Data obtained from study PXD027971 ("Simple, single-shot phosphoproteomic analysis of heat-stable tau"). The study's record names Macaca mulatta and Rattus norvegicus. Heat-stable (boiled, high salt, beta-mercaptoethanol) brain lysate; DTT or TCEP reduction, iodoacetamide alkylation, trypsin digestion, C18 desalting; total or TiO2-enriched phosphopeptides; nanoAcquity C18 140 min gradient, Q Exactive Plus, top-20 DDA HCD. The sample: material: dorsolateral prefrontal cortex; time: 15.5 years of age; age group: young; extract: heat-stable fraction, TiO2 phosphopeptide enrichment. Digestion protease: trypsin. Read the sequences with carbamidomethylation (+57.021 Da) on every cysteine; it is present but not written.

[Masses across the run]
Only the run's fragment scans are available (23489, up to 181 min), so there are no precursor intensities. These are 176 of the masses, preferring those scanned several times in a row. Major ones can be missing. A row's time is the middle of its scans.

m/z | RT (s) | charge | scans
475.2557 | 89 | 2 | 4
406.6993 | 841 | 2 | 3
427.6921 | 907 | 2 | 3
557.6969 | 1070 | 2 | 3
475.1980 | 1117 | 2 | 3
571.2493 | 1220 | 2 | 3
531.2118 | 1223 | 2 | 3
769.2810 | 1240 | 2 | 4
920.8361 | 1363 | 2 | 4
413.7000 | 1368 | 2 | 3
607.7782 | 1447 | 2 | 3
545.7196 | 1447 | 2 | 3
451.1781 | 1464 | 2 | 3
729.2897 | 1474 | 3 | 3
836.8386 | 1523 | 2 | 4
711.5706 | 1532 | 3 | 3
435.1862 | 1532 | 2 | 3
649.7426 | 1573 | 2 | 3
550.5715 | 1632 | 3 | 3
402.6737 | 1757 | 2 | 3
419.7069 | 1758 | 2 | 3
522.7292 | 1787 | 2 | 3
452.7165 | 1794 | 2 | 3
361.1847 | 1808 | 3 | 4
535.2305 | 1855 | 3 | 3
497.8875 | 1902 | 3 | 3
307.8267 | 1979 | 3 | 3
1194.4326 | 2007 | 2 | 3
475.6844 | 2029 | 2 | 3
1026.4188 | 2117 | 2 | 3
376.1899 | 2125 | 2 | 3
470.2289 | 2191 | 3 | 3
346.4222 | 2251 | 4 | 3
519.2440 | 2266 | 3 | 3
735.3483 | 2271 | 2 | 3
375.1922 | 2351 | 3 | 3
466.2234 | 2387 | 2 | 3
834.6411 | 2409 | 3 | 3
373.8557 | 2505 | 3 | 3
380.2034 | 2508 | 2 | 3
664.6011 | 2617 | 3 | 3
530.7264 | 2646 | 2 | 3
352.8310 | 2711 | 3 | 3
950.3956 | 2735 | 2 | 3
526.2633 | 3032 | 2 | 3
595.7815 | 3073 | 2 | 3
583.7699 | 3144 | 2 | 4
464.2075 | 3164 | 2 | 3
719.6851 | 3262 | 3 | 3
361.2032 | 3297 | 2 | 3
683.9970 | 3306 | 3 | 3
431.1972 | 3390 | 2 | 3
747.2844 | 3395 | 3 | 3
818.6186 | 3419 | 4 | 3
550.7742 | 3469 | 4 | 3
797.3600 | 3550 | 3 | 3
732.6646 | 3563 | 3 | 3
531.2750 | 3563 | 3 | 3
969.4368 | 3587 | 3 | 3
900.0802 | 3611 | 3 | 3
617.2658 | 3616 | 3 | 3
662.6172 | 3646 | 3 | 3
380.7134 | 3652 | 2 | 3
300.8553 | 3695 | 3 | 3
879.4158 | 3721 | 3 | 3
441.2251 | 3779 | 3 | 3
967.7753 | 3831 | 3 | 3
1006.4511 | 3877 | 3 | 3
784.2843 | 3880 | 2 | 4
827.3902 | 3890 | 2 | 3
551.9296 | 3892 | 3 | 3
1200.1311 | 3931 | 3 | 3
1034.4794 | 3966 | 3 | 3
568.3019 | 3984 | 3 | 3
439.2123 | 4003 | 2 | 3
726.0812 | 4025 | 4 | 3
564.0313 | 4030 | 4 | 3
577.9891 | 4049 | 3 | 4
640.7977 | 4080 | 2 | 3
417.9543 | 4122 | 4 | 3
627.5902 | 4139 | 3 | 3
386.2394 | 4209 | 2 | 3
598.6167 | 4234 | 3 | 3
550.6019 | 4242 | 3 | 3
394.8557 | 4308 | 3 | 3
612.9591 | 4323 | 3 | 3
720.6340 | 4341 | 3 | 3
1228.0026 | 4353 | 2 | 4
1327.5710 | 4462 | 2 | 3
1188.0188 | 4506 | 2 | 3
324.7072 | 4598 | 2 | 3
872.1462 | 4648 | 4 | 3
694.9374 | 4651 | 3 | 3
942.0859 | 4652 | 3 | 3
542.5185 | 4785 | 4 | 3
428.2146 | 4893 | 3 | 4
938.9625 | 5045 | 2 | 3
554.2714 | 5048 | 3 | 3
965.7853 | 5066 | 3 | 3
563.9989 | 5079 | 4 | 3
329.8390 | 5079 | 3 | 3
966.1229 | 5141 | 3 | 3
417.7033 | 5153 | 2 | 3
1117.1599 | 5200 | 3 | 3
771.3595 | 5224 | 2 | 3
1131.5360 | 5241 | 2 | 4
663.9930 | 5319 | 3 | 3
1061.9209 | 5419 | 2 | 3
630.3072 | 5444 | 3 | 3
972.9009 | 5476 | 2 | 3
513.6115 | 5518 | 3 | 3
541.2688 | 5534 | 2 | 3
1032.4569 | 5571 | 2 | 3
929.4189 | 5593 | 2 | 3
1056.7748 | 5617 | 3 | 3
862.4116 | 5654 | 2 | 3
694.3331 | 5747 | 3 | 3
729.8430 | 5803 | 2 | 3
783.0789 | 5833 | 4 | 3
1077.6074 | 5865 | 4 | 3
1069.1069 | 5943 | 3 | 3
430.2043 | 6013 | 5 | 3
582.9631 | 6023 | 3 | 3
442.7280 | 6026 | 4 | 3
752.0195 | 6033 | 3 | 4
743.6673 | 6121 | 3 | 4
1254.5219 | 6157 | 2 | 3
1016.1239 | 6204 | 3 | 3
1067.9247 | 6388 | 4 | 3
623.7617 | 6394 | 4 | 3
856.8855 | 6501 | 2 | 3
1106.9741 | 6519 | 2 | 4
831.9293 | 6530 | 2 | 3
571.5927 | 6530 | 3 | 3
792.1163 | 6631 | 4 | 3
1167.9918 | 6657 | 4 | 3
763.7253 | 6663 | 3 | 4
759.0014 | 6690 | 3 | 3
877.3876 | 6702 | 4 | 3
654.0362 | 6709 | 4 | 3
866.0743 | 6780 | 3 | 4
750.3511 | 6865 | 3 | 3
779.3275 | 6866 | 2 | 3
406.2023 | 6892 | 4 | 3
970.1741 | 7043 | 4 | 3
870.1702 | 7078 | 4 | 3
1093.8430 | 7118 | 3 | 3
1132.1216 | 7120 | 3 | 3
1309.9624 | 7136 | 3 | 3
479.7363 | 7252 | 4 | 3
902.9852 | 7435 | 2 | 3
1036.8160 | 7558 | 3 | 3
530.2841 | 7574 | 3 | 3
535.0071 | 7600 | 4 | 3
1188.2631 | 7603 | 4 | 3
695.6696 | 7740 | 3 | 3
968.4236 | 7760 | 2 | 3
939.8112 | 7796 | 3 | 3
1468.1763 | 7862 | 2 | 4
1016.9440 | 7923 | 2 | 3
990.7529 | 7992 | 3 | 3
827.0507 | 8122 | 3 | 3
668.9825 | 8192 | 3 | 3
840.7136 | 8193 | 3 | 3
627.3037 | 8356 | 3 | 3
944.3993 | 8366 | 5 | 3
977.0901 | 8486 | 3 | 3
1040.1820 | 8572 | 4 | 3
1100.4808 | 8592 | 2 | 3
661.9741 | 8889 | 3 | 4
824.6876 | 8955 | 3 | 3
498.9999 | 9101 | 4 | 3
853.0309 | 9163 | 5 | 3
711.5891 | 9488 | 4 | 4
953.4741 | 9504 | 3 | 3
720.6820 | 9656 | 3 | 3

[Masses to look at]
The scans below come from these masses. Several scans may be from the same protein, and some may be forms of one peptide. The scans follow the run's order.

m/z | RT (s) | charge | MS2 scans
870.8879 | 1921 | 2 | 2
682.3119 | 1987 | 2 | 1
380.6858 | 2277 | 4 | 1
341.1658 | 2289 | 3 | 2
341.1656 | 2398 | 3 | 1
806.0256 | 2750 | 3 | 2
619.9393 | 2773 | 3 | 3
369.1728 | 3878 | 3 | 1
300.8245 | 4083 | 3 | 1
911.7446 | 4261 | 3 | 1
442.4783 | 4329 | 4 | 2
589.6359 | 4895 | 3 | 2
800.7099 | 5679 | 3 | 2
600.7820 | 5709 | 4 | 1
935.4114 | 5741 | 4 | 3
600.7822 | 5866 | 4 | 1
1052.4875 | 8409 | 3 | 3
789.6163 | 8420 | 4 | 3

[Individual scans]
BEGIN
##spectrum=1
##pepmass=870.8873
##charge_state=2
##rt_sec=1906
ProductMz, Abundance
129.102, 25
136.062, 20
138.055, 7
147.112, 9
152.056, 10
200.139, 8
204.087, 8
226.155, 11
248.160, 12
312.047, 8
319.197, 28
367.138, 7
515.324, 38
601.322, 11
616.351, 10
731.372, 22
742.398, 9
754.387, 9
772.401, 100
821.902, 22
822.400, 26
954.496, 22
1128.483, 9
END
Ion assignments: 147.112 (y1 +K) | 248.160 (y2 +T) | 319.197 (y3 +A) | 226.155 (b2 +KP) | 129.102 (y1-H2O) | 1128.483 (b11-H3PO4) | 821.902 (precursor-H3PO4^2) | 822.400 (precursor-H3PO4^2 iso1)
Top candidate: KPEEDASSSQS[+79.9663]PVATK, 55%; alternatively KPEEDASSS[+79.9663]QSPVATK, 10%; alternatively KPEEDASS[+79.9663]SQSPVATK, 10%; alternatively KPEEDAS[+79.9663]SSQSPVATK, 10%
Source protein: Reticulon (RTN1, F7HG99)

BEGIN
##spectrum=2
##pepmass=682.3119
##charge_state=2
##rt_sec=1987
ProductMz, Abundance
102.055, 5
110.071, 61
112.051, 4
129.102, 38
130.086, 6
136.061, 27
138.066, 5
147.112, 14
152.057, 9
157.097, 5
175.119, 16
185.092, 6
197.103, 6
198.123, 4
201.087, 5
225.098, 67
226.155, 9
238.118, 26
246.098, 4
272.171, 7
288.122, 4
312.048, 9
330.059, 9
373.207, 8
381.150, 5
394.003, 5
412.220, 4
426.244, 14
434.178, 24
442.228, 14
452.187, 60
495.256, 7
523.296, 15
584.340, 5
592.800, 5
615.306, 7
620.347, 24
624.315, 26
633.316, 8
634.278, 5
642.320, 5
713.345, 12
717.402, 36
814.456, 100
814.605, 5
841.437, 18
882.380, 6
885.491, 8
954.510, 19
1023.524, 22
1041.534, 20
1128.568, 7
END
Ion assignments: 175.119 (y1 +R) | 426.244 (y4 +PPG) | 523.296 (y5 +P) | 620.347 (y6 +P) | 717.402 (y7 +P) | 814.456 (y8 +P) | 885.491 (y9 +A) | 225.098 (b2 +HS) | 954.510 (y10-H3PO4) | 1128.568 (y12-H3PO4) | 381.150 (b4-H3PO4) | 452.187 (b5-H3PO4) | 197.103 (a2) | 633.316 (precursor-H3PO4^2) | 110.071 (imm H)
Top candidate: HSSS[+79.9663]APPPPPPGR, 95%; alternatively HSS[+79.9663]SAPPPPPPGR, 5%
Source protein: WAS/WASL-interacting protein family member 2 (WIPF2, G7NI88)

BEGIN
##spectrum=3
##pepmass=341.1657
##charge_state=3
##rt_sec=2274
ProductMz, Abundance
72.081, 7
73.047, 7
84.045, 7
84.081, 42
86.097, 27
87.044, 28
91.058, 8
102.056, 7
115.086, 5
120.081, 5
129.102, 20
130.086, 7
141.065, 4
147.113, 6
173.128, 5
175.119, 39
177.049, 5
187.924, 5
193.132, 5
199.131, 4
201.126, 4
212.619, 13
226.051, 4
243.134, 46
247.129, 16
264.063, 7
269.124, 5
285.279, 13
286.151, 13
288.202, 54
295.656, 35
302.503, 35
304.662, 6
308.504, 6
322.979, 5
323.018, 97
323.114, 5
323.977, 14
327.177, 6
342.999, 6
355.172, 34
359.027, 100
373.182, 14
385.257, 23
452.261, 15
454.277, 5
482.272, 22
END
Ion assignments: 175.119 (y1 +R) | 288.202 (y2 +L) | 385.257 (y3 +P) | 193.132 (y3^2) | 286.151 (b2 +ER) | 373.182 (b3 +S) | 454.277 (y4-H3PO4) | 269.124 (b2-NH3) | 355.172 (b3-H2O) | 102.056 (a1) | 308.504 (precursor-H3PO4^3) | 84.045 (imm E-H2O) | 86.097 (imm L/I)
Top candidate: ERSPS[+79.9663]PLR, 85%; alternatively ERS[+79.9663]PSPLR, 10%
Source protein: Calcium-regulated heat-stable protein 1 (CARHSP1, F7F6H6)

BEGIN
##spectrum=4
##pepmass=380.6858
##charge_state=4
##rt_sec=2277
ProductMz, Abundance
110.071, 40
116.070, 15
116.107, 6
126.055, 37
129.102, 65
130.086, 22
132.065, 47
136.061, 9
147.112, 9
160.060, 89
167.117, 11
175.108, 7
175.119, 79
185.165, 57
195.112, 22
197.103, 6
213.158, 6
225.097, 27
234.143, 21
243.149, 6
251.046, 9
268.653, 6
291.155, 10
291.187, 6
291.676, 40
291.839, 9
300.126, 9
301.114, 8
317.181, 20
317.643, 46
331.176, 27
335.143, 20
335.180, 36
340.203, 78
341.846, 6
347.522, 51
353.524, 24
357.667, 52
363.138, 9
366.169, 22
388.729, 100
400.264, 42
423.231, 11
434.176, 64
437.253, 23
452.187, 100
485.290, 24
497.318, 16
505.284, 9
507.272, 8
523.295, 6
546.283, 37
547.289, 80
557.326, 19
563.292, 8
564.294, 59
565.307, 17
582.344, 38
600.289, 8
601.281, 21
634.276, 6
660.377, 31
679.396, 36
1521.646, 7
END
Compared with scan 2, this peptide measures about 156.10 Da heavier. The peaks in common include that scan's b2 and y1. Shifted by that mass: that scan's y4 to 582.344 (y5 here), y5 to 679.396 (y6 here).
Ion assignments: 175.119 (y1 +R) | 130.086 (y3^3 +GR) | 485.290 (y4 +P) | 243.149 (y4^2) | 582.344 (y5 +P) | 291.676 (y5^2) | 679.396 (y6 +P) | 340.203 (y6^2) | 388.729 (y7^2 +P) | 437.253 (y8^2 +P) | 291.839 (y8^3) | 225.097 (b2 +HS) | 452.187 (b5-H3PO4) | 197.103 (a2) | 505.284 (int(PPPGR)) | 110.071 (imm H)
Top candidate: HSS[+79.9663]SAPPPPPPGRR, 55%; alternatively HSSS[+79.9663]APPPPPPGRR, 45%
Source protein: WAS/WASL-interacting protein family member 2 (WIPF2, G7NI88)

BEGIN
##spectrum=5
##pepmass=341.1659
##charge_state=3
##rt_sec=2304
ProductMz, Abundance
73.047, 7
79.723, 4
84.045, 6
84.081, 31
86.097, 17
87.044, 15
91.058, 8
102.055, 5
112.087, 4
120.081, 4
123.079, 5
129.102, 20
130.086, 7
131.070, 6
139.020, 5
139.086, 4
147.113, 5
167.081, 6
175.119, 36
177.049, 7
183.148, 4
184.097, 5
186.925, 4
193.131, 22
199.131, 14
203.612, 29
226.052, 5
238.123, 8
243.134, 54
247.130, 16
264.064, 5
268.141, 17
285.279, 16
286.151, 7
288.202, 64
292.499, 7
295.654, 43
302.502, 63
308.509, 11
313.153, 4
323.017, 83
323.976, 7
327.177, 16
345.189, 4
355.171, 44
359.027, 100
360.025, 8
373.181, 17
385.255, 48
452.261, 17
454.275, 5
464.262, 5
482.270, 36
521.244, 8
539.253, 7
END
The same precursor as scan 3. Recurring here: scan 3's b2, b3, y1, y2, y3 and y3^2.
Ion assignments: 175.119 (y1 +R) | 288.202 (y2 +L) | 385.255 (y3 +P) | 193.131 (y3^2) | 286.151 (b2 +ER) | 373.181 (b3 +S) | 454.275 (y4-H3PO4) | 268.141 (b2-H2O) | 355.171 (b3-H2O) | 539.253 (b5-H3PO4) | 102.055 (a1) | 345.189 (a3) | 308.509 (precursor-H3PO4^3) | 84.045 (imm E-H2O) | 86.097 (imm L/I) | 112.087 (imm R-NH3)
Top candidate: ERSPS[+79.9663]PLR, 75%; alternatively ERS[+79.9663]PSPLR, 25%
Source protein: Calcium-regulated heat-stable protein 1 (CARHSP1, F7F6H6)

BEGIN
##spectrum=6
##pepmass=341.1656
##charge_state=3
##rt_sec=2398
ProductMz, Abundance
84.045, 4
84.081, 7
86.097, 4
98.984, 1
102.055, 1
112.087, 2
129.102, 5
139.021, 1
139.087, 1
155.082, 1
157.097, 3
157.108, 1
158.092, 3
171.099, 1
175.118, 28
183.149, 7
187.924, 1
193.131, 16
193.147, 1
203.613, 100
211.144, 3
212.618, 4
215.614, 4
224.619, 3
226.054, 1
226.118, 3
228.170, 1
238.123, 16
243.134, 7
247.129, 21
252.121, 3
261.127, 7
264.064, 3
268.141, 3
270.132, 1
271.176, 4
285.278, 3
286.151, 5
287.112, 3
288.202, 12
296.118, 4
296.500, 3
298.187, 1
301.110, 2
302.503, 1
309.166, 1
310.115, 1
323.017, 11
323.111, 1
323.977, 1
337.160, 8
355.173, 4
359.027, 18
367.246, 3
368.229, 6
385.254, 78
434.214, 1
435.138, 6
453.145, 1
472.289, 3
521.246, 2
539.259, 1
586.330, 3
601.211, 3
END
Same precursor as scan 3, but 2 min later. A modification may sit on another residue here, which would move the fragments between the two sites. The peaks in common include that scan's b2, y1, y2, y3 and y3^2.
Ion assignments: 175.118 (y1 +R) | 288.202 (y2 +L) | 385.254 (y3 +P) | 193.131 (y3^2) | 472.289 (y4 +S) | 286.151 (b2 +ER) | 453.145 (b3 +S[+79.9663]) | 157.108 (y1-H2O) | 158.092 (y1-NH3) | 271.176 (y2-NH3) | 367.246 (y3-H2O) | 368.229 (y3-NH3) | 268.141 (b2-H2O) | 355.173 (b3-H3PO4) | 435.138 (b3-H2O) | 539.259 (b5-H3PO4) | 270.132 (b5-H3PO4^2) | 310.115 (b5-H2O^2) | 102.055 (a1) | 84.045 (imm E-H2O) | 86.097 (imm L/I) | 112.087 (imm R-NH3)
Top candidate: ERS[+79.9663]PSPLR, 98%
Source protein: Calcium-regulated heat-stable protein 1 (CARHSP1, F7F6H6)

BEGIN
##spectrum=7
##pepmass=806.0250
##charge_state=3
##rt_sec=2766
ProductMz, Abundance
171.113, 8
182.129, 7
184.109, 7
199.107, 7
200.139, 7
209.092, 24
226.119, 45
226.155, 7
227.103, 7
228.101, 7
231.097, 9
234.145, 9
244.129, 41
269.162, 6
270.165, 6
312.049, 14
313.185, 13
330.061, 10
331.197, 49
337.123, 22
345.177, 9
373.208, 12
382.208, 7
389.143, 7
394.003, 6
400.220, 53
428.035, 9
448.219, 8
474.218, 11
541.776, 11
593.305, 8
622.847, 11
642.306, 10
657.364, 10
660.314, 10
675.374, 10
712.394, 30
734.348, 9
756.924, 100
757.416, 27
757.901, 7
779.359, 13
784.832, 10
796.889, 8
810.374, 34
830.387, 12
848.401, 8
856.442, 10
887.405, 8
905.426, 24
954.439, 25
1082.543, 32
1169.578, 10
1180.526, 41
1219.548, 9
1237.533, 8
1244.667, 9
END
Ion assignments: 234.145 (y2 +SK) | 331.197 (y3 +P) | 810.374 (y7) | 954.439 (y9 +GS) | 1180.526 (y11 +PE) | 784.832 (y15^2) | 244.129 (b2 +DK) | 345.177 (b3 +T) | 474.218 (b4 +E) | 660.314 (b6 +SV) | 848.401 (b8 +TS) | 905.426 (b9 +G) | 313.185 (y3-H2O) | 400.220 (y4-H3PO4) | 712.394 (y7-H3PO4) | 856.442 (y9-H3PO4) | 1082.543 (y11-H3PO4) | 541.776 (y11-H3PO4^2) | 1169.578 (y12-H3PO4) | 779.359 (y16-H3PO4^2) | 226.119 (b2-H2O) | 227.103 (b2-NH3) | 642.306 (b6-H2O) | 830.387 (b8-H2O) | 887.405 (b9-H2O) | 231.097 (int(TE))
Top candidate: DKTESVTSGPM[+15.9949]SPEGSPSKS[+79.9663]PSK, 98%
Source protein: Adducin 2 (ADD2, F7CGX1)

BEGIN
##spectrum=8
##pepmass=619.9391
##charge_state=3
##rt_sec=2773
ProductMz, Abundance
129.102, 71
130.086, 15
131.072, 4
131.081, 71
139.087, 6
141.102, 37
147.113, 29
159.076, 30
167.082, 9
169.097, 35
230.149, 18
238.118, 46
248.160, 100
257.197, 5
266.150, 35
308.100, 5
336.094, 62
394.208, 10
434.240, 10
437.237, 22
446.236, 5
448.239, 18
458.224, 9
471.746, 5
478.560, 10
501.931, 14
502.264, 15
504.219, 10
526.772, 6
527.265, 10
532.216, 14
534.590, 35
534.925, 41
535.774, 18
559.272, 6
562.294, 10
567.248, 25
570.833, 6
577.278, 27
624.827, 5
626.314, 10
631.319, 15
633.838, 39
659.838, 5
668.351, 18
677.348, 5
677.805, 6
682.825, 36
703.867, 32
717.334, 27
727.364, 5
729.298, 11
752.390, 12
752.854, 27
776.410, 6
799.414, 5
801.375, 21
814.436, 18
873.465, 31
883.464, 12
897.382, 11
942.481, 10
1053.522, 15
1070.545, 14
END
Ion assignments: 147.113 (y1 +K) | 248.160 (y2 +T) | 448.239 (y4 +AE) | 577.278 (y5 +E) | 776.410 (y7 +AK) | 873.465 (y8 +P) | 437.237 (y8^2) | 682.825 (y12^2) | 567.248 (y15^3 +PAS[+79.9663]) | 159.076 (b2 +SA) | 129.102 (y1-H2O) | 130.086 (y1-NH3) | 230.149 (y2-H2O) | 559.272 (y5-H2O) | 942.481 (y9-H3PO4) | 471.746 (y9-H3PO4^2) | 1070.545 (y10-H3PO4) | 535.774 (y10-H3PO4^2) | 633.838 (y12-H3PO4^2) | 717.334 (y13-H3PO4^2) | 752.854 (y14-H3PO4^2) | 801.375 (y15-H3PO4^2) | 238.118 (b3-H2O) | 131.081 (a2) | 141.102 (int(AP-CO)) | 169.097 (int(AP)) | 336.094 (int(PAS[+79.9663])) | 458.224 (int(KEAE)) | 532.216 (int(PAS[+79.9663]PV)) | 626.314 (int(PAKEAE))
Top candidate: SAPAS[+79.9663]PVQS[+79.9663]PAKEAETK, 99%
Source protein: Adducin 2 (ADD2, F7CGX1)

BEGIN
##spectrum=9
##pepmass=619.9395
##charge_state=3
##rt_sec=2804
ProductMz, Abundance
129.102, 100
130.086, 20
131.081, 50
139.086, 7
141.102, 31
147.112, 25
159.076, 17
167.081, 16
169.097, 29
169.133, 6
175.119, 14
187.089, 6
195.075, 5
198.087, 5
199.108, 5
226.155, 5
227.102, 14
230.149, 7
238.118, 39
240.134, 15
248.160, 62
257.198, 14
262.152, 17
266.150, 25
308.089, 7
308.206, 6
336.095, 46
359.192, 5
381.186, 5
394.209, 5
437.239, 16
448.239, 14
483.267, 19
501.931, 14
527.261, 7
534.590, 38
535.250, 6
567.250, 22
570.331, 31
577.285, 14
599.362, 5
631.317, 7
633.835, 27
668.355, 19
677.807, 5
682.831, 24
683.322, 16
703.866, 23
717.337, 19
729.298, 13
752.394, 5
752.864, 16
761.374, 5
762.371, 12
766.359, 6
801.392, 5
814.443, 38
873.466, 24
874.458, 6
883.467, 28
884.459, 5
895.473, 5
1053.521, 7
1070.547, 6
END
The same precursor as scan 8. Recurring here: scan 8's y1, y2, y4, y5, y8, y8^2, y12^2 and y15^3.
Ion assignments: 147.112 (y1 +K) | 248.160 (y2 +T) | 448.239 (y4 +AE) | 577.285 (y5 +E) | 873.466 (y8 +PAK) | 437.239 (y8^2) | 682.831 (y12^2) | 567.250 (y15^3 +PAS[+79.9663]) | 159.076 (b2 +SA) | 129.102 (y1-H2O) | 130.086 (y1-NH3) | 230.149 (y2-H2O) | 359.192 (y3-H2O) | 1070.547 (y10-H3PO4) | 633.835 (y12-H3PO4^2) | 717.337 (y13-H3PO4^2) | 238.118 (b3-H2O) | 131.081 (a2) | 240.134 (int(APA)) | 336.095 (int(PAS[+79.9663]))
Top candidate: SAPAS[+79.9663]PVQS[+79.9663]PAKEAETK, 99%
Source protein: Adducin 2 (ADD2, F7CGX1)

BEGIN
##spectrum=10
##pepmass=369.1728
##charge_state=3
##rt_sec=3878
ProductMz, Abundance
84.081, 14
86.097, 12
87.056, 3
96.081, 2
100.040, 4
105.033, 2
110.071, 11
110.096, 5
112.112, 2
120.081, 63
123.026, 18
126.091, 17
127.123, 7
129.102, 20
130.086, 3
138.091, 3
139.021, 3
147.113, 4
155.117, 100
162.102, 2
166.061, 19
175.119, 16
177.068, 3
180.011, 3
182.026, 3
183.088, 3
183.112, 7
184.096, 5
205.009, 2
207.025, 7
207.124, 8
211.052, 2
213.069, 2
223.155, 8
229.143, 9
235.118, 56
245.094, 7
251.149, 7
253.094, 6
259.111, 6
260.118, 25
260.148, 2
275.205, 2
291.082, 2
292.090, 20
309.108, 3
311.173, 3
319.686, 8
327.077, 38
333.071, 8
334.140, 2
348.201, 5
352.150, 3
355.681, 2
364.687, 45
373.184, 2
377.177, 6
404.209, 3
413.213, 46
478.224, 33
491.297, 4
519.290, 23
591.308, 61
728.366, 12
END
Ion assignments: 175.119 (y1 +R) | 377.177 (y3 +SD) | 478.224 (y4 +T) | 591.308 (y5 +I) | 728.366 (y6 +H) | 364.687 (y6^2) | 413.213 (y7^2 +P) | 355.681 (y6-H2O^2) | 404.209 (y7-H2O^2) | 183.112 (b2-H3PO4) | 253.094 (a2) | 348.201 (int(IPH)) | 86.097 (imm L/I) | 110.071 (imm H)
Top candidate: S[+79.9663]IPHITSDR, 99%
Source protein: Dihydropyrimidinase-related protein 1 (CRMP1, F7BMS3)

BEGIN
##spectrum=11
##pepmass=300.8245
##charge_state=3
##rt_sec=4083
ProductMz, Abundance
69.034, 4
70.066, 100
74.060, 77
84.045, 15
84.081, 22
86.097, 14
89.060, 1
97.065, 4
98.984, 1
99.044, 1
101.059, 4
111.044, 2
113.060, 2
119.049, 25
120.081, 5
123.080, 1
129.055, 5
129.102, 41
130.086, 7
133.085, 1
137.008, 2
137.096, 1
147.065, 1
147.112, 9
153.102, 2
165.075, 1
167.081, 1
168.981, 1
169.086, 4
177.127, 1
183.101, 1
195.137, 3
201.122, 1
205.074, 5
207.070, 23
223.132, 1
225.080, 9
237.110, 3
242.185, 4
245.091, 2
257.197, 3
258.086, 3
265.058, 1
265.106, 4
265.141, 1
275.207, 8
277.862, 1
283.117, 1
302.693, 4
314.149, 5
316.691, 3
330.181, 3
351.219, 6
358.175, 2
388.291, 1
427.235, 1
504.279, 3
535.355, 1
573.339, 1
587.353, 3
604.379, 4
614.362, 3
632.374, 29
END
Ion assignments: 147.112 (y1 +K) | 74.060 (y1^2) | 275.207 (y2 +K) | 388.291 (y3 +L) | 535.355 (y4 +F) | 129.102 (y1-H2O) | 130.086 (y1-NH3) | 257.197 (y2-H2O) | 604.379 (y5-H3PO4) | 302.693 (y5-H3PO4^2) | 351.219 (y6-H3PO4^2) | 242.185 (int(LK)) | 265.058 (int(PS[+79.9663])) | 70.066 (imm P) | 84.081 (imm K-NH3) | 86.097 (imm L/I) | 120.081 (imm F)
Top candidate: TPS[+79.9663]FLKK, 95%
Source protein: Adducin 2 (ADD2, F7CGX1) (or a close relative)

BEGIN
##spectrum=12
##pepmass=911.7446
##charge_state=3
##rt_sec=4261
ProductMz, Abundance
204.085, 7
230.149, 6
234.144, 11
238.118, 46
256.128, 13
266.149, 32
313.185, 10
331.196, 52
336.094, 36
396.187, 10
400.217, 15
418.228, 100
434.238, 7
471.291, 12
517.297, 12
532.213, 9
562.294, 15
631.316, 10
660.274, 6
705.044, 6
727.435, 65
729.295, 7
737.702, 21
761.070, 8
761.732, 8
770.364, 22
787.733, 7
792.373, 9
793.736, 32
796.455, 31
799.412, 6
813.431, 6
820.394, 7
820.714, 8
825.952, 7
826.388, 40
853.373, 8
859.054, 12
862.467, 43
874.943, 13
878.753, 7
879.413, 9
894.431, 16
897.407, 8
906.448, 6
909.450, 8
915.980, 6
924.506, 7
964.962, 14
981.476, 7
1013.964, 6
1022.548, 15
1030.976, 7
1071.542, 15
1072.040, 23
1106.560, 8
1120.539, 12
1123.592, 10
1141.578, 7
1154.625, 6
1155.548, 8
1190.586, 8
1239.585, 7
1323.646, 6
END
Against scan 9, this peptide measures about 875.42 Da heavier. Shifted by that mass, divided by the ion's charge: that scan's y4 to 1323.646 (y12 here), y8^2 to 874.943 (y16^2 here), y12^2 to 1120.539 (y20^2 here), y15^3 to 859.054 (y23^3 here).
Ion assignments: 234.144 (y2 +SK) | 331.196 (y3 +P) | 418.228 (y4 +S) | 517.297 (y5 +V) | 727.435 (y7 +PL) | 894.431 (y8 +S[+79.9663]) | 562.294 (y10^2 +TK) | 1323.646 (y12 +AE) | 874.943 (y16^2) | 1120.539 (y20^2) | 859.054 (y23^3 +PAS[+79.9663]) | 256.128 (b3 +SAP) | 313.185 (y3-H2O) | 400.217 (y4-H2O) | 796.455 (y8-H3PO4) | 1106.560 (y10-NH3) | 1154.625 (y11-H3PO4) | 825.952 (y16-H3PO4^2) | 909.450 (y17-H3PO4^2) | 1013.964 (y18-NH3^2) | 1071.542 (y20-H3PO4^2) | 238.118 (b3-H2O) | 396.187 (b5-H3PO4) | 230.149 (int(TK)) | 336.094 (int(PAS[+79.9663])) | 532.213 (int(PAS[+79.9663]PV)) | 660.274 (int(PAS[+79.9663]PVQ)) | 1072.040 (y20-H3PO4^2 iso1)
Top candidate: SAPAS[+79.9663]PVQS[+79.9663]PAKEAETKS[+79.9663]PLVSPSK, 85%; alternatively S[+79.9663]APASPVQS[+79.9663]PAKEAETKS[+79.9663]PLVSPSK, 10%
Source protein: Adducin 2 (ADD2, F7CGX1)

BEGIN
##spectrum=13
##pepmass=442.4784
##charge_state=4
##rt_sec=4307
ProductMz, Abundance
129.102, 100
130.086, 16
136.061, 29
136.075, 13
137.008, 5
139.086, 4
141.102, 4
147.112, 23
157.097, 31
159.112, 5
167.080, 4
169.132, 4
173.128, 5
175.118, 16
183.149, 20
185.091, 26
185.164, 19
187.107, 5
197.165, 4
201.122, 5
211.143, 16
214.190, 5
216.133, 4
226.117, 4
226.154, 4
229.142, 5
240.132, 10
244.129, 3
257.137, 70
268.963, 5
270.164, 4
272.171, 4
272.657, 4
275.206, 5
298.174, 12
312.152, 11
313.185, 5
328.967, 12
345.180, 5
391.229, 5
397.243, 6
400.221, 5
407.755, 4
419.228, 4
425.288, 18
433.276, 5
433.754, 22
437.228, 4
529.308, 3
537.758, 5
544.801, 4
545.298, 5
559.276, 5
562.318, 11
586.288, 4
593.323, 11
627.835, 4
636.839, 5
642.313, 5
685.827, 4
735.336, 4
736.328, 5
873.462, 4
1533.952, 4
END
Ion assignments: 147.112 (y1 +K) | 275.206 (y2 +K) | 433.276 (y4 +GT) | 562.318 (y5 +E) | 642.313 (y11^2) | 685.827 (y12^2 +S) | 185.091 (b2 +SP) | 298.174 (b3 +L) | 397.243 (b4 +V) | 129.102 (y1-H2O) | 130.086 (y1-NH3) | 272.657 (y5-H2O^2) | 873.462 (y8-H3PO4) | 544.801 (y10-H3PO4^2) | 593.323 (y11-H3PO4^2) | 636.839 (y12-H3PO4^2) | 167.080 (b2-H2O) | 157.097 (a2) | 313.185 (int(PSK)) | 545.298 (y10-H3PO4^2 iso1)
Top candidate: SPLVSPSKS[+79.9663]LEEGTKK, 90%; alternatively SPLVSPS[+79.9663]KSLEEGTKK, 10%
Source protein: Adducin 2 (ADD2, F7CGX1)

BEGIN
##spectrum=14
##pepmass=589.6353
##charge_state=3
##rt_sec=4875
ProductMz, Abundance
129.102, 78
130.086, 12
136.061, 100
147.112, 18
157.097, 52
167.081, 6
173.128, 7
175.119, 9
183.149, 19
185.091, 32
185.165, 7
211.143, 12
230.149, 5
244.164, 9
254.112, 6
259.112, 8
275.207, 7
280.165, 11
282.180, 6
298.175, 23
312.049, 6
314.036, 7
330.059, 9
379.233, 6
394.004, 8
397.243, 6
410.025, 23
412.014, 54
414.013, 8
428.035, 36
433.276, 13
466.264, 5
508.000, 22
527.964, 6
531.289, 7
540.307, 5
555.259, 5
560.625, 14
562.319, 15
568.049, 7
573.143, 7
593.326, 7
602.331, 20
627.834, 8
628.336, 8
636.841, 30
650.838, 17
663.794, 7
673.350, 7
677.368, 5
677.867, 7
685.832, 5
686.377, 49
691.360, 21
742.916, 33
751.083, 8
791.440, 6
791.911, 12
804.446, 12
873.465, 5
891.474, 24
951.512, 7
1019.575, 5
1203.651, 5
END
Same neutral mass as scan 13, at another charge, but 9 min later. A modification may sit on another residue here, which would move the fragments between the two sites. The peaks in common include scan 13's b2, b3, b4, y1, y2, y4, y5 and y12^2.
Ion assignments: 147.112 (y1 +K) | 275.207 (y2 +K) | 433.276 (y4 +GT) | 562.319 (y5 +E) | 691.360 (y6 +E) | 804.446 (y7 +L) | 891.474 (y8 +S) | 1019.575 (y9 +K) | 1203.651 (y11 +PS) | 602.331 (y11^2) | 685.832 (y12^2 +S[+79.9663]) | 791.911 (y14^2 +LV) | 560.625 (y15^3 +P) | 185.091 (b2 +SP) | 298.175 (b3 +L) | 397.243 (b4 +V) | 129.102 (y1-H2O) | 130.086 (y1-NH3) | 673.350 (y6-H2O) | 873.465 (y8-H2O) | 593.326 (y11-H2O^2) | 636.841 (y12-H3PO4^2) | 686.377 (y13-H3PO4^2) | 742.916 (y14-H3PO4^2) | 791.440 (y15-H3PO4^2) | 167.081 (b2-H2O) | 280.165 (b3-H2O) | 379.233 (b4-H2O) | 466.264 (b5-H3PO4) | 157.097 (a2) | 183.149 (int(PL-CO)) | 211.143 (int(PL)) | 230.149 (int(TK))
Top candidate: SPLVS[+79.9663]PSKSLEEGTKK, 99%
Source protein: Adducin 2 (ADD2, F7CGX1)

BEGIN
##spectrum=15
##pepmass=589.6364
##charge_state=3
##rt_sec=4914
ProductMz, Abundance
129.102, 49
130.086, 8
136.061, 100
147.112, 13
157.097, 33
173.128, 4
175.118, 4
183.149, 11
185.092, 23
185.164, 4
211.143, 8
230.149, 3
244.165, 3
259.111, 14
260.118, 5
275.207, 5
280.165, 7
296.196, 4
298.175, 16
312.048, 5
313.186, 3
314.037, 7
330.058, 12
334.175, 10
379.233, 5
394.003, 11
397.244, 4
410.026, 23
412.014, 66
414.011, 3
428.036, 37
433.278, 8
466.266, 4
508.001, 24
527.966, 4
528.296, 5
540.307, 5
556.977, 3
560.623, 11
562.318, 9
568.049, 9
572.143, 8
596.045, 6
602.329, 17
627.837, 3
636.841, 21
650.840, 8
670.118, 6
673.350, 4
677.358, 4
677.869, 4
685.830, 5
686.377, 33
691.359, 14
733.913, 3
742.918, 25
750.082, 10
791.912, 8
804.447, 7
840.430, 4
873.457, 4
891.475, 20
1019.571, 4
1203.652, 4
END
Same neutral mass as scan 13, at another charge, but 10 min later. A modification may sit on another residue here, which would move the fragments between the two sites. Recurring here: that scan's b2, b3, b4, y1, y2, y4, y5 and y12^2.
Ion assignments: 147.112 (y1 +K) | 275.207 (y2 +K) | 433.278 (y4 +GT) | 562.318 (y5 +E) | 691.359 (y6 +E) | 804.447 (y7 +L) | 891.475 (y8 +S) | 1019.571 (y9 +K) | 1203.652 (y11 +PS) | 602.329 (y11^2) | 685.830 (y12^2 +S[+79.9663]) | 791.912 (y14^2 +LV) | 840.430 (y15^2 +P) | 560.623 (y15^3) | 185.092 (b2 +SP) | 298.175 (b3 +L) | 397.244 (b4 +V) | 129.102 (y1-H2O) | 130.086 (y1-NH3) | 673.350 (y6-H2O) | 873.457 (y8-H2O) | 636.841 (y12-H3PO4^2) | 686.377 (y13-H3PO4^2) | 742.918 (y14-H3PO4^2) | 280.165 (b3-H2O) | 379.233 (b4-H2O) | 466.266 (b5-H3PO4) | 157.097 (a2) | 556.977 (precursor-H3PO4^3) | 313.186 (int(PSK))
Top candidate: SPLVS[+79.9663]PSKSLEEGTKK, 99%
Source protein: Adducin 2 (ADD2, F7CGX1)

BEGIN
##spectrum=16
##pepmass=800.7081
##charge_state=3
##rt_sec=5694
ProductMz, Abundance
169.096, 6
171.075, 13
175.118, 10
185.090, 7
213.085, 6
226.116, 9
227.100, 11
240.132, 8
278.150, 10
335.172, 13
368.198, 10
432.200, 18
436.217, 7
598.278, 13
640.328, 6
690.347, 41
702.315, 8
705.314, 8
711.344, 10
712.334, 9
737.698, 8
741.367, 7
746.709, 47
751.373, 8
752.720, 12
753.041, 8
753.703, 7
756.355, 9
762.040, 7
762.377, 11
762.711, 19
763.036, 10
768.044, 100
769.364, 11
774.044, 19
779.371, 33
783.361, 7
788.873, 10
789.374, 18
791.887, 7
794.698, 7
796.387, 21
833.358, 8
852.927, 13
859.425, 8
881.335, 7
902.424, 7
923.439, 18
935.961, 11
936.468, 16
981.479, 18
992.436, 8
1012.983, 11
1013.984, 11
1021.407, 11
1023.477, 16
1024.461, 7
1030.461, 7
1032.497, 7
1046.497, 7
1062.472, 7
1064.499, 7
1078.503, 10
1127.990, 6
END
Ion assignments: 278.150 (y2 +MK) | 335.172 (y3 +G) | 436.217 (y4 +T) | 1023.477 (y10) | 690.347 (y13^2 +LSR) | 796.387 (y15^2 +PD) | 852.927 (y16^2 +L) | 432.200 (b3 +M[+15.9949]QR) | 1021.407 (b8) | 935.961 (y18-H3PO4^2) | 368.198 (b3-CH4SO) | 598.278 (b5-H3PO4) | 711.344 (b6-H3PO4) | 923.439 (b8-H3PO4) | 640.328 (b11-H3PO4^2) | 1024.461 (b18-H2O^2) | 1012.983 (b19-H3PO4^2) | 1078.503 (b20-H3PO4^2) | 768.044 (precursor-H3PO4^3) | 779.371 (precursor-CH4SO^3) | 794.698 (precursor-H2O^3) | 185.090 (int(PD-CO)) | 213.085 (int(PD)) | 936.468 (y18-H3PO4^2 iso1)
Top candidate: M[+15.9949]QRPS[+79.9663]LPDLSRPNTTSSTGMK, 99%
Source protein: WAS/WASL-interacting protein family member 2 (WIPF2, G7NI88)

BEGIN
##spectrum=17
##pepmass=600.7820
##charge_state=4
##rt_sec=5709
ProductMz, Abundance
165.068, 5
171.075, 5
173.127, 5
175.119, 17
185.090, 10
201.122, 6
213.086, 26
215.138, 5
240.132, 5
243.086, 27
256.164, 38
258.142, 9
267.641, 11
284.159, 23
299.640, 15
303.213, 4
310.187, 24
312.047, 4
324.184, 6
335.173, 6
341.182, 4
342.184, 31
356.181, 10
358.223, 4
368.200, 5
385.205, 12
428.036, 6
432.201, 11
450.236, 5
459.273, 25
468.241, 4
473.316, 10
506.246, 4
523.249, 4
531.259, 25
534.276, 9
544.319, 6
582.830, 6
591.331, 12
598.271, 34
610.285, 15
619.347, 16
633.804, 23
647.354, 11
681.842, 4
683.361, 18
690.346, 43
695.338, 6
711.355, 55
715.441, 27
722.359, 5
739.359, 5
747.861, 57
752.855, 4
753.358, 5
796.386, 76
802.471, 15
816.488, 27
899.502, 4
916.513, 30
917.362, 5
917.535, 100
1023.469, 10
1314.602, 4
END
Same neutral mass as scan 16, in a different charge state and at about the same time. Shared peaks include scan 16's b3, y3, y10, y13^2 and y15^2.
Ion assignments: 335.173 (y3 +GMK) | 523.249 (y5 +ST) | 610.285 (y6 +S) | 1023.469 (y10) | 633.804 (y12^2 +SR) | 690.346 (y13^2 +L) | 747.861 (y14^2 +D) | 796.386 (y15^2 +P) | 531.259 (y15^3) | 432.201 (b3 +M[+15.9949]QR) | 368.200 (b3-CH4SO) | 598.271 (b5-H3PO4) | 299.640 (b5-H3PO4^2) | 711.355 (b6-H3PO4) | 356.181 (b6-H3PO4^2)
Top candidate: M[+15.9949]QRPS[+79.9663]LPDLSRPNTTSSTGMK, 99%
Source protein: WAS/WASL-interacting protein family member 2 (WIPF2, G7NI88)

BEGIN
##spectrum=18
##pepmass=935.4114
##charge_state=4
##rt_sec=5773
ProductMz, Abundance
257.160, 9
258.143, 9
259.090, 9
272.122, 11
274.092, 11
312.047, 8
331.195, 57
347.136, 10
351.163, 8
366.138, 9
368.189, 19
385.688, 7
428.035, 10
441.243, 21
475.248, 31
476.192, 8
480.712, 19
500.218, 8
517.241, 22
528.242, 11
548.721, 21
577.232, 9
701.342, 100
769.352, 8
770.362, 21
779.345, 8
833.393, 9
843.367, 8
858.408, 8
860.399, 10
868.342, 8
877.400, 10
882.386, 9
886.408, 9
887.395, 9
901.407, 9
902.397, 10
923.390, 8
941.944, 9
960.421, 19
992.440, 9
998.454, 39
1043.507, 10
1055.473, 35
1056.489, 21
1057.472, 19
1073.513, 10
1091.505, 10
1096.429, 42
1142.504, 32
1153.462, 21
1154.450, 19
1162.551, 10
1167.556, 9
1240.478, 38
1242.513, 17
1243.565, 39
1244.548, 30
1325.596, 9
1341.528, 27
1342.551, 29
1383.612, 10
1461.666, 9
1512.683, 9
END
Ion assignments: 331.195 (y3 +PSK) | 475.248 (y5 +GS) | 701.342 (y7 +PE) | 868.342 (y8 +S[+79.9663]) | 1096.429 (y10 +PM) | 548.721 (y10^2) | 1153.462 (y11 +G) | 577.232 (y11^2) | 1240.478 (y12 +S) | 1341.528 (y13 +T) | 258.143 (b3 +GLS) | 517.241 (b5 +QM) | 877.400 (b9) | 992.440 (b10 +D) | 770.362 (y8-H3PO4) | 385.688 (y8-H3PO4^2) | 901.407 (y9-H3PO4) | 998.454 (y10-H3PO4) | 1055.473 (y11-H3PO4) | 528.242 (y11-H3PO4^2) | 1142.504 (y12-H3PO4) | 1243.565 (y13-H3PO4) | 1461.666 (y29-H3PO4^2) | 368.189 (b4-H2O) | 500.218 (b5-NH3) | 272.122 (int(SPS)) | 347.136 (int(SQM))
Top candidate: GLSQMTTSADTDVDTSKDKTESVTSGPMS[+79.9663]PEGSPSK, 90%
Source protein: Adducin 2 (ADD2, F7CGX1)

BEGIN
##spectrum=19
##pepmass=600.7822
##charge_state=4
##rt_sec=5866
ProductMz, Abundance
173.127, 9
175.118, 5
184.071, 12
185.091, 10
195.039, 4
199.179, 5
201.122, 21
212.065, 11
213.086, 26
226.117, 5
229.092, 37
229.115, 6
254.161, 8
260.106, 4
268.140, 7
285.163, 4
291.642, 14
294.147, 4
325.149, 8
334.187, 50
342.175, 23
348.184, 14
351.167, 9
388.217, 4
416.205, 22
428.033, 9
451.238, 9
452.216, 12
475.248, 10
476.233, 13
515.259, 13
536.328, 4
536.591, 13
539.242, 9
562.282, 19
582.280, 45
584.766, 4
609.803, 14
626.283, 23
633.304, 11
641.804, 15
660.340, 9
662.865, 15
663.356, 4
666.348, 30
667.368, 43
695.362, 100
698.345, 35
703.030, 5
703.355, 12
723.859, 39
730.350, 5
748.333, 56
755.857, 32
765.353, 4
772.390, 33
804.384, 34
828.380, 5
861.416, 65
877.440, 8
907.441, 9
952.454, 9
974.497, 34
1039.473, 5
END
Ion assignments: 294.147 (y2 +M[+15.9949]K) | 351.167 (y3 +G) | 452.216 (y4 +T) | 539.242 (y5 +S) | 626.283 (y6 +S) | 828.380 (y8 +TT) | 1039.473 (y10 +PN) | 641.804 (y12^2 +SR) | 698.345 (y13^2 +L) | 755.857 (y14^2 +D) | 804.384 (y15^2 +P) | 536.591 (y15^3) | 260.106 (b2 +MQ) | 416.205 (b3 +R) | 388.217 (y4-CH4SO) | 475.248 (y5-CH4SO) | 562.282 (y6-CH4SO) | 609.803 (y12-CH4SO^2) | 666.348 (y13-CH4SO^2) | 723.859 (y14-CH4SO^2) | 772.390 (y15-CH4SO^2) | 582.280 (b5-H3PO4) | 291.642 (b5-H3PO4^2) | 695.362 (b6-H3PO4) | 348.184 (b6-H3PO4^2) | 907.441 (b8-H3PO4)
Top candidate: MQRPS[+79.9663]LPDLSRPNTTSSTGM[+15.9949]K, 99%
Source protein: WAS/WASL-interacting protein family member 2 (WIPF2, G7NI88)

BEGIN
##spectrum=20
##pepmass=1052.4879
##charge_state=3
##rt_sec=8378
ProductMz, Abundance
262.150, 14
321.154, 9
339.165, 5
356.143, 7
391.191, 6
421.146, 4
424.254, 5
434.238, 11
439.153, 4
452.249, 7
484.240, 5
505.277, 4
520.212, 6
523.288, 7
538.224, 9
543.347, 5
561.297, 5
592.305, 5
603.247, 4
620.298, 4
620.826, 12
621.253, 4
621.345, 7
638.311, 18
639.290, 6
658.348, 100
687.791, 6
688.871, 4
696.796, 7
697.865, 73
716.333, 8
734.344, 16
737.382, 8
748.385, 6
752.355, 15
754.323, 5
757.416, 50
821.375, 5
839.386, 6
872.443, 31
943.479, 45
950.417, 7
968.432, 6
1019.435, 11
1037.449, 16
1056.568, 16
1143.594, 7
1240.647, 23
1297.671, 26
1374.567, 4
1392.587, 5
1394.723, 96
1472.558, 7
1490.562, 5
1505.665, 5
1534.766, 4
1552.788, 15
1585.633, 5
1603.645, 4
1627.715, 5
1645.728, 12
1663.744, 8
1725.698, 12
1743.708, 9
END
Ion assignments: 262.150 (y2 +SR) | 391.191 (y3 +E) | 561.297 (y5 +GL) | 658.348 (y6 +P) | 757.416 (y7 +V) | 872.443 (y8 +D) | 943.479 (y9 +A) | 1056.568 (y10 +L) | 1143.594 (y11 +S) | 1240.647 (y12 +P) | 620.826 (y12^2) | 1297.671 (y13 +G) | 1394.723 (y14 +P) | 697.865 (y14^2) | 748.385 (y15^2 +T) | 1552.788 (y16 +G) | 439.153 (b4) | 538.224 (b5 +V) | 752.355 (b7 +TI) | 1490.562 (b13) | 1603.645 (b14 +L) | 1534.766 (y16-H2O) | 421.146 (b4-H2O) | 520.212 (b5-H2O) | 734.344 (b7-H2O) | 821.375 (b8-H3PO4) | 950.417 (b9-H3PO4) | 1037.449 (b10-H3PO4) | 1392.587 (b13-H3PO4) | 1472.558 (b13-H2O) | 696.796 (b13-H3PO4^2) | 1505.665 (b14-H3PO4) | 1585.633 (b14-H2O) | 1663.744 (b16-H3PO4) | 1743.708 (b16-H2O) | 339.165 (int(PGPS)) | 356.143 (int(PEE)) | 452.249 (int(PGPSL)) | 484.240 (int(PSLAD)) | 523.288 (int(PGPSLA))
Top candidate: EN[+0.9840]GHVTIS[+79.9663]ESPEELGTPGPSLADVPGLESR, 90%
Source protein: Reticulon (RTN1, F7HG99)

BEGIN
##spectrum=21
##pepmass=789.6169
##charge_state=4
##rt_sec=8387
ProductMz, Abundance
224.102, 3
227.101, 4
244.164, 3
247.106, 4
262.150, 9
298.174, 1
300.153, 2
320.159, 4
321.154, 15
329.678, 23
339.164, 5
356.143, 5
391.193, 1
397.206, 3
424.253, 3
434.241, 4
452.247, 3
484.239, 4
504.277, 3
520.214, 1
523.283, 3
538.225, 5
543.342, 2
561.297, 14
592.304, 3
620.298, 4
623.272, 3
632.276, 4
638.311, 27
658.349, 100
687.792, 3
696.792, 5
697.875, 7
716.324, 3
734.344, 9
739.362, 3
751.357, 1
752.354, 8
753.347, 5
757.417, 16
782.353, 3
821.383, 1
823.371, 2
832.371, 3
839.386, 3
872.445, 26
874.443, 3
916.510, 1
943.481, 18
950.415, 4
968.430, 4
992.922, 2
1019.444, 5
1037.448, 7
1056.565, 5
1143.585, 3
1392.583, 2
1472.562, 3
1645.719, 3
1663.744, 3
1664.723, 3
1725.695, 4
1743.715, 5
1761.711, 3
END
Same neutral mass as scan 20, in a different charge state and at about the same time. A modification may sit on another residue here, which would move the fragments between the two sites. The peaks in common include that scan's y3, y5, y6, y7, y8, y9, y10 and y11.
Ion assignments: 262.150 (y2 +SR) | 391.193 (y3 +E) | 504.277 (y4 +L) | 561.297 (y5 +G) | 658.349 (y6 +P) | 329.678 (y6^2) | 757.417 (y7 +V) | 872.445 (y8 +D) | 943.481 (y9 +A) | 1056.565 (y10 +L) | 1143.585 (y11 +S) | 538.225 (b5) | 1761.711 (b16) | 520.214 (b5-H2O) | 734.344 (b7-H3PO4) | 821.383 (b8-H3PO4) | 950.415 (b9-H3PO4) | 1037.448 (b10-H3PO4) | 632.276 (b12-H3PO4^2) | 1392.583 (b13-H3PO4) | 1472.562 (b13-H2O) | 696.792 (b13-H3PO4^2) | 753.347 (b14-H3PO4^2) | 1663.744 (b16-H3PO4) | 1743.715 (b16-H2O) | 832.371 (b16-H3PO4^2) | 227.101 (int(PE)) | 298.174 (int(PSL)) | 300.153 (int(ELG)) | 339.164 (int(PGPS)) | 356.143 (int(PEE)) | 397.206 (int(PGLE)) | 452.247 (int(PGPSL)) | 484.239 (int(PSLAD)) | 523.283 (int(PGPSLA))
Top candidate: EN[+0.9840]GHVT[+79.9663]ISESPEELGTPGPSLADVPGLESR, 90%
Source protein: Reticulon (RTN1, F7HG99)

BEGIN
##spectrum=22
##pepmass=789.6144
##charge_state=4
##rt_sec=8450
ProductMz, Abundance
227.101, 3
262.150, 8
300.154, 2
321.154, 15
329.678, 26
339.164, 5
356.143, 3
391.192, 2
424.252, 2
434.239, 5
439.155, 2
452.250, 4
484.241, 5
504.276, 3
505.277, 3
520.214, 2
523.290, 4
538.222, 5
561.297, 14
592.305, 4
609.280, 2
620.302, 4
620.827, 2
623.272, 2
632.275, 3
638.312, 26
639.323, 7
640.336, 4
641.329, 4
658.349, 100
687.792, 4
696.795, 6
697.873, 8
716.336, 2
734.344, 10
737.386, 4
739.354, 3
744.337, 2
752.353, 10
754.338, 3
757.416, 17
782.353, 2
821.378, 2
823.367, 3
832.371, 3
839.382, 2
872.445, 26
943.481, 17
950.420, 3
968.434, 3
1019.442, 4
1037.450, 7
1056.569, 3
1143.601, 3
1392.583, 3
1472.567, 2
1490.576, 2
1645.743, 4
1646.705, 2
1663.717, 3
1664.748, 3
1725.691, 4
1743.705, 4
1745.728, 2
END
Same precursor as scan 21. A modification may sit on another residue here, which would move the fragments between the two sites. Shared peaks include scan 21's y5, y6, y6^2, y7, y8, y9, y10 and y11.
Ion assignments: 262.150 (y2 +SR) | 391.192 (y3 +E) | 504.276 (y4 +L) | 561.297 (y5 +G) | 658.349 (y6 +P) | 329.678 (y6^2) | 757.416 (y7 +V) | 872.445 (y8 +D) | 943.481 (y9 +A) | 1056.569 (y10 +L) | 1143.601 (y11 +S) | 620.827 (y12^2 +P) | 439.155 (b4) | 538.222 (b5 +V) | 752.353 (b7 +TI) | 839.382 (b8 +S) | 968.434 (b9 +E) | 640.336 (y6-H2O) | 641.329 (y6-NH3) | 520.214 (b5-H2O) | 734.344 (b7-H2O) | 821.378 (b8-H2O) | 950.420 (b9-H2O) | 1037.450 (b10-H2O) | 632.275 (b12-H2O^2) | 1392.583 (b13-H2O) | 696.795 (b13-H2O^2) | 1743.705 (b16-H2O) | 832.371 (b16-H3PO4^2) | 227.101 (int(PE)) | 300.154 (int(ELG)) | 339.164 (int(PGPS)) | 356.143 (int(PEE)) | 452.250 (int(PGPSL)) | 484.241 (int(PSLAD))
Top candidate: EN[+0.9840]GHVTISESPEELGT[+79.9663]PGPSLADVPGLESR, 90%
Source protein: Reticulon (RTN1, F7HG99)

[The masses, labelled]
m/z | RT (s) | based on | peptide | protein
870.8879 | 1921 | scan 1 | KPEEDASSSQS[+79.9663]PVATK (site uncertain) | RTN1
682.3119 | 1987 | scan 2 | HSSS[+79.9663]APPPPPPGR (site uncertain) | WIPF2
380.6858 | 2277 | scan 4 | HSS[+79.9663]SAPPPPPPGRR (site uncertain) | WIPF2
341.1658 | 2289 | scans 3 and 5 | ERSPS[+79.9663]PLR (site uncertain) | CARHSP1
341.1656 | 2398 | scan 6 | ERS[+79.9663]PSPLR | CARHSP1
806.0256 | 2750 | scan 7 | DKTESVTSGPM[+15.9949]SPEGSPSKS[+79.9663]PSK | ADD2
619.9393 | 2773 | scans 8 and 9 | SAPAS[+79.9663]PVQS[+79.9663]PAKEAETK | ADD2
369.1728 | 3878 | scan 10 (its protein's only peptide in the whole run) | S[+79.9663]IPHITSDR | CRMP1 (rests on one peptide)
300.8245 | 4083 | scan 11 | TPS[+79.9663]FLKK | ADD2 (or a close relative)
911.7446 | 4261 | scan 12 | SAPAS[+79.9663]PVQS[+79.9663]PAKEAETKS[+79.9663]PLVSPSK (site uncertain) | ADD2
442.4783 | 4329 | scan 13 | SPLVSPSKS[+79.9663]LEEGTKK (site uncertain) | ADD2
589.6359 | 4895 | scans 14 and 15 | SPLVS[+79.9663]PSKSLEEGTKK | ADD2
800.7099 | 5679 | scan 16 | M[+15.9949]QRPS[+79.9663]LPDLSRPNTTSSTGMK | WIPF2
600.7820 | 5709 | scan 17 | M[+15.9949]QRPS[+79.9663]LPDLSRPNTTSSTGMK | WIPF2
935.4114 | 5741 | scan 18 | GLSQMTTSADTDVDTSKDKTESVTSGPMS[+79.9663]PEGSPSK | ADD2
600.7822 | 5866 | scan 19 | MQRPS[+79.9663]LPDLSRPNTTSSTGM[+15.9949]K | WIPF2
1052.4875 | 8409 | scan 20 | EN[+0.9840]GHVTIS[+79.9663]ESPEELGTPGPSLADVPGLESR | RTN1
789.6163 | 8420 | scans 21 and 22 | EN[+0.9840]GHVTISESPEELGT[+79.9663]PGPSLADVPGLESR | RTN1

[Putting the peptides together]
- Scans 1, 20, 21 and 22: 2 peptides of Reticulon (RTN1, F7HG99). These scans cover residues 130-159 and 553-568 of its 774 residues.
- Scans 2, 4, 16, 17 and 19: 3 peptides of WAS/WASL-interacting protein family member 2 (WIPF2, G7NI88). These scans cover residues 151-185 of its 440 residues.
- Scans 7, 8, 9, 11, 12, 13, 14, 15 and 18: 6 peptides of Adducin 2 (ADD2, F7CGX1). These scans cover residues 596-628, 665-704 and 711-717 of its 726 residues. 1 of the peptides could also come from a close relative.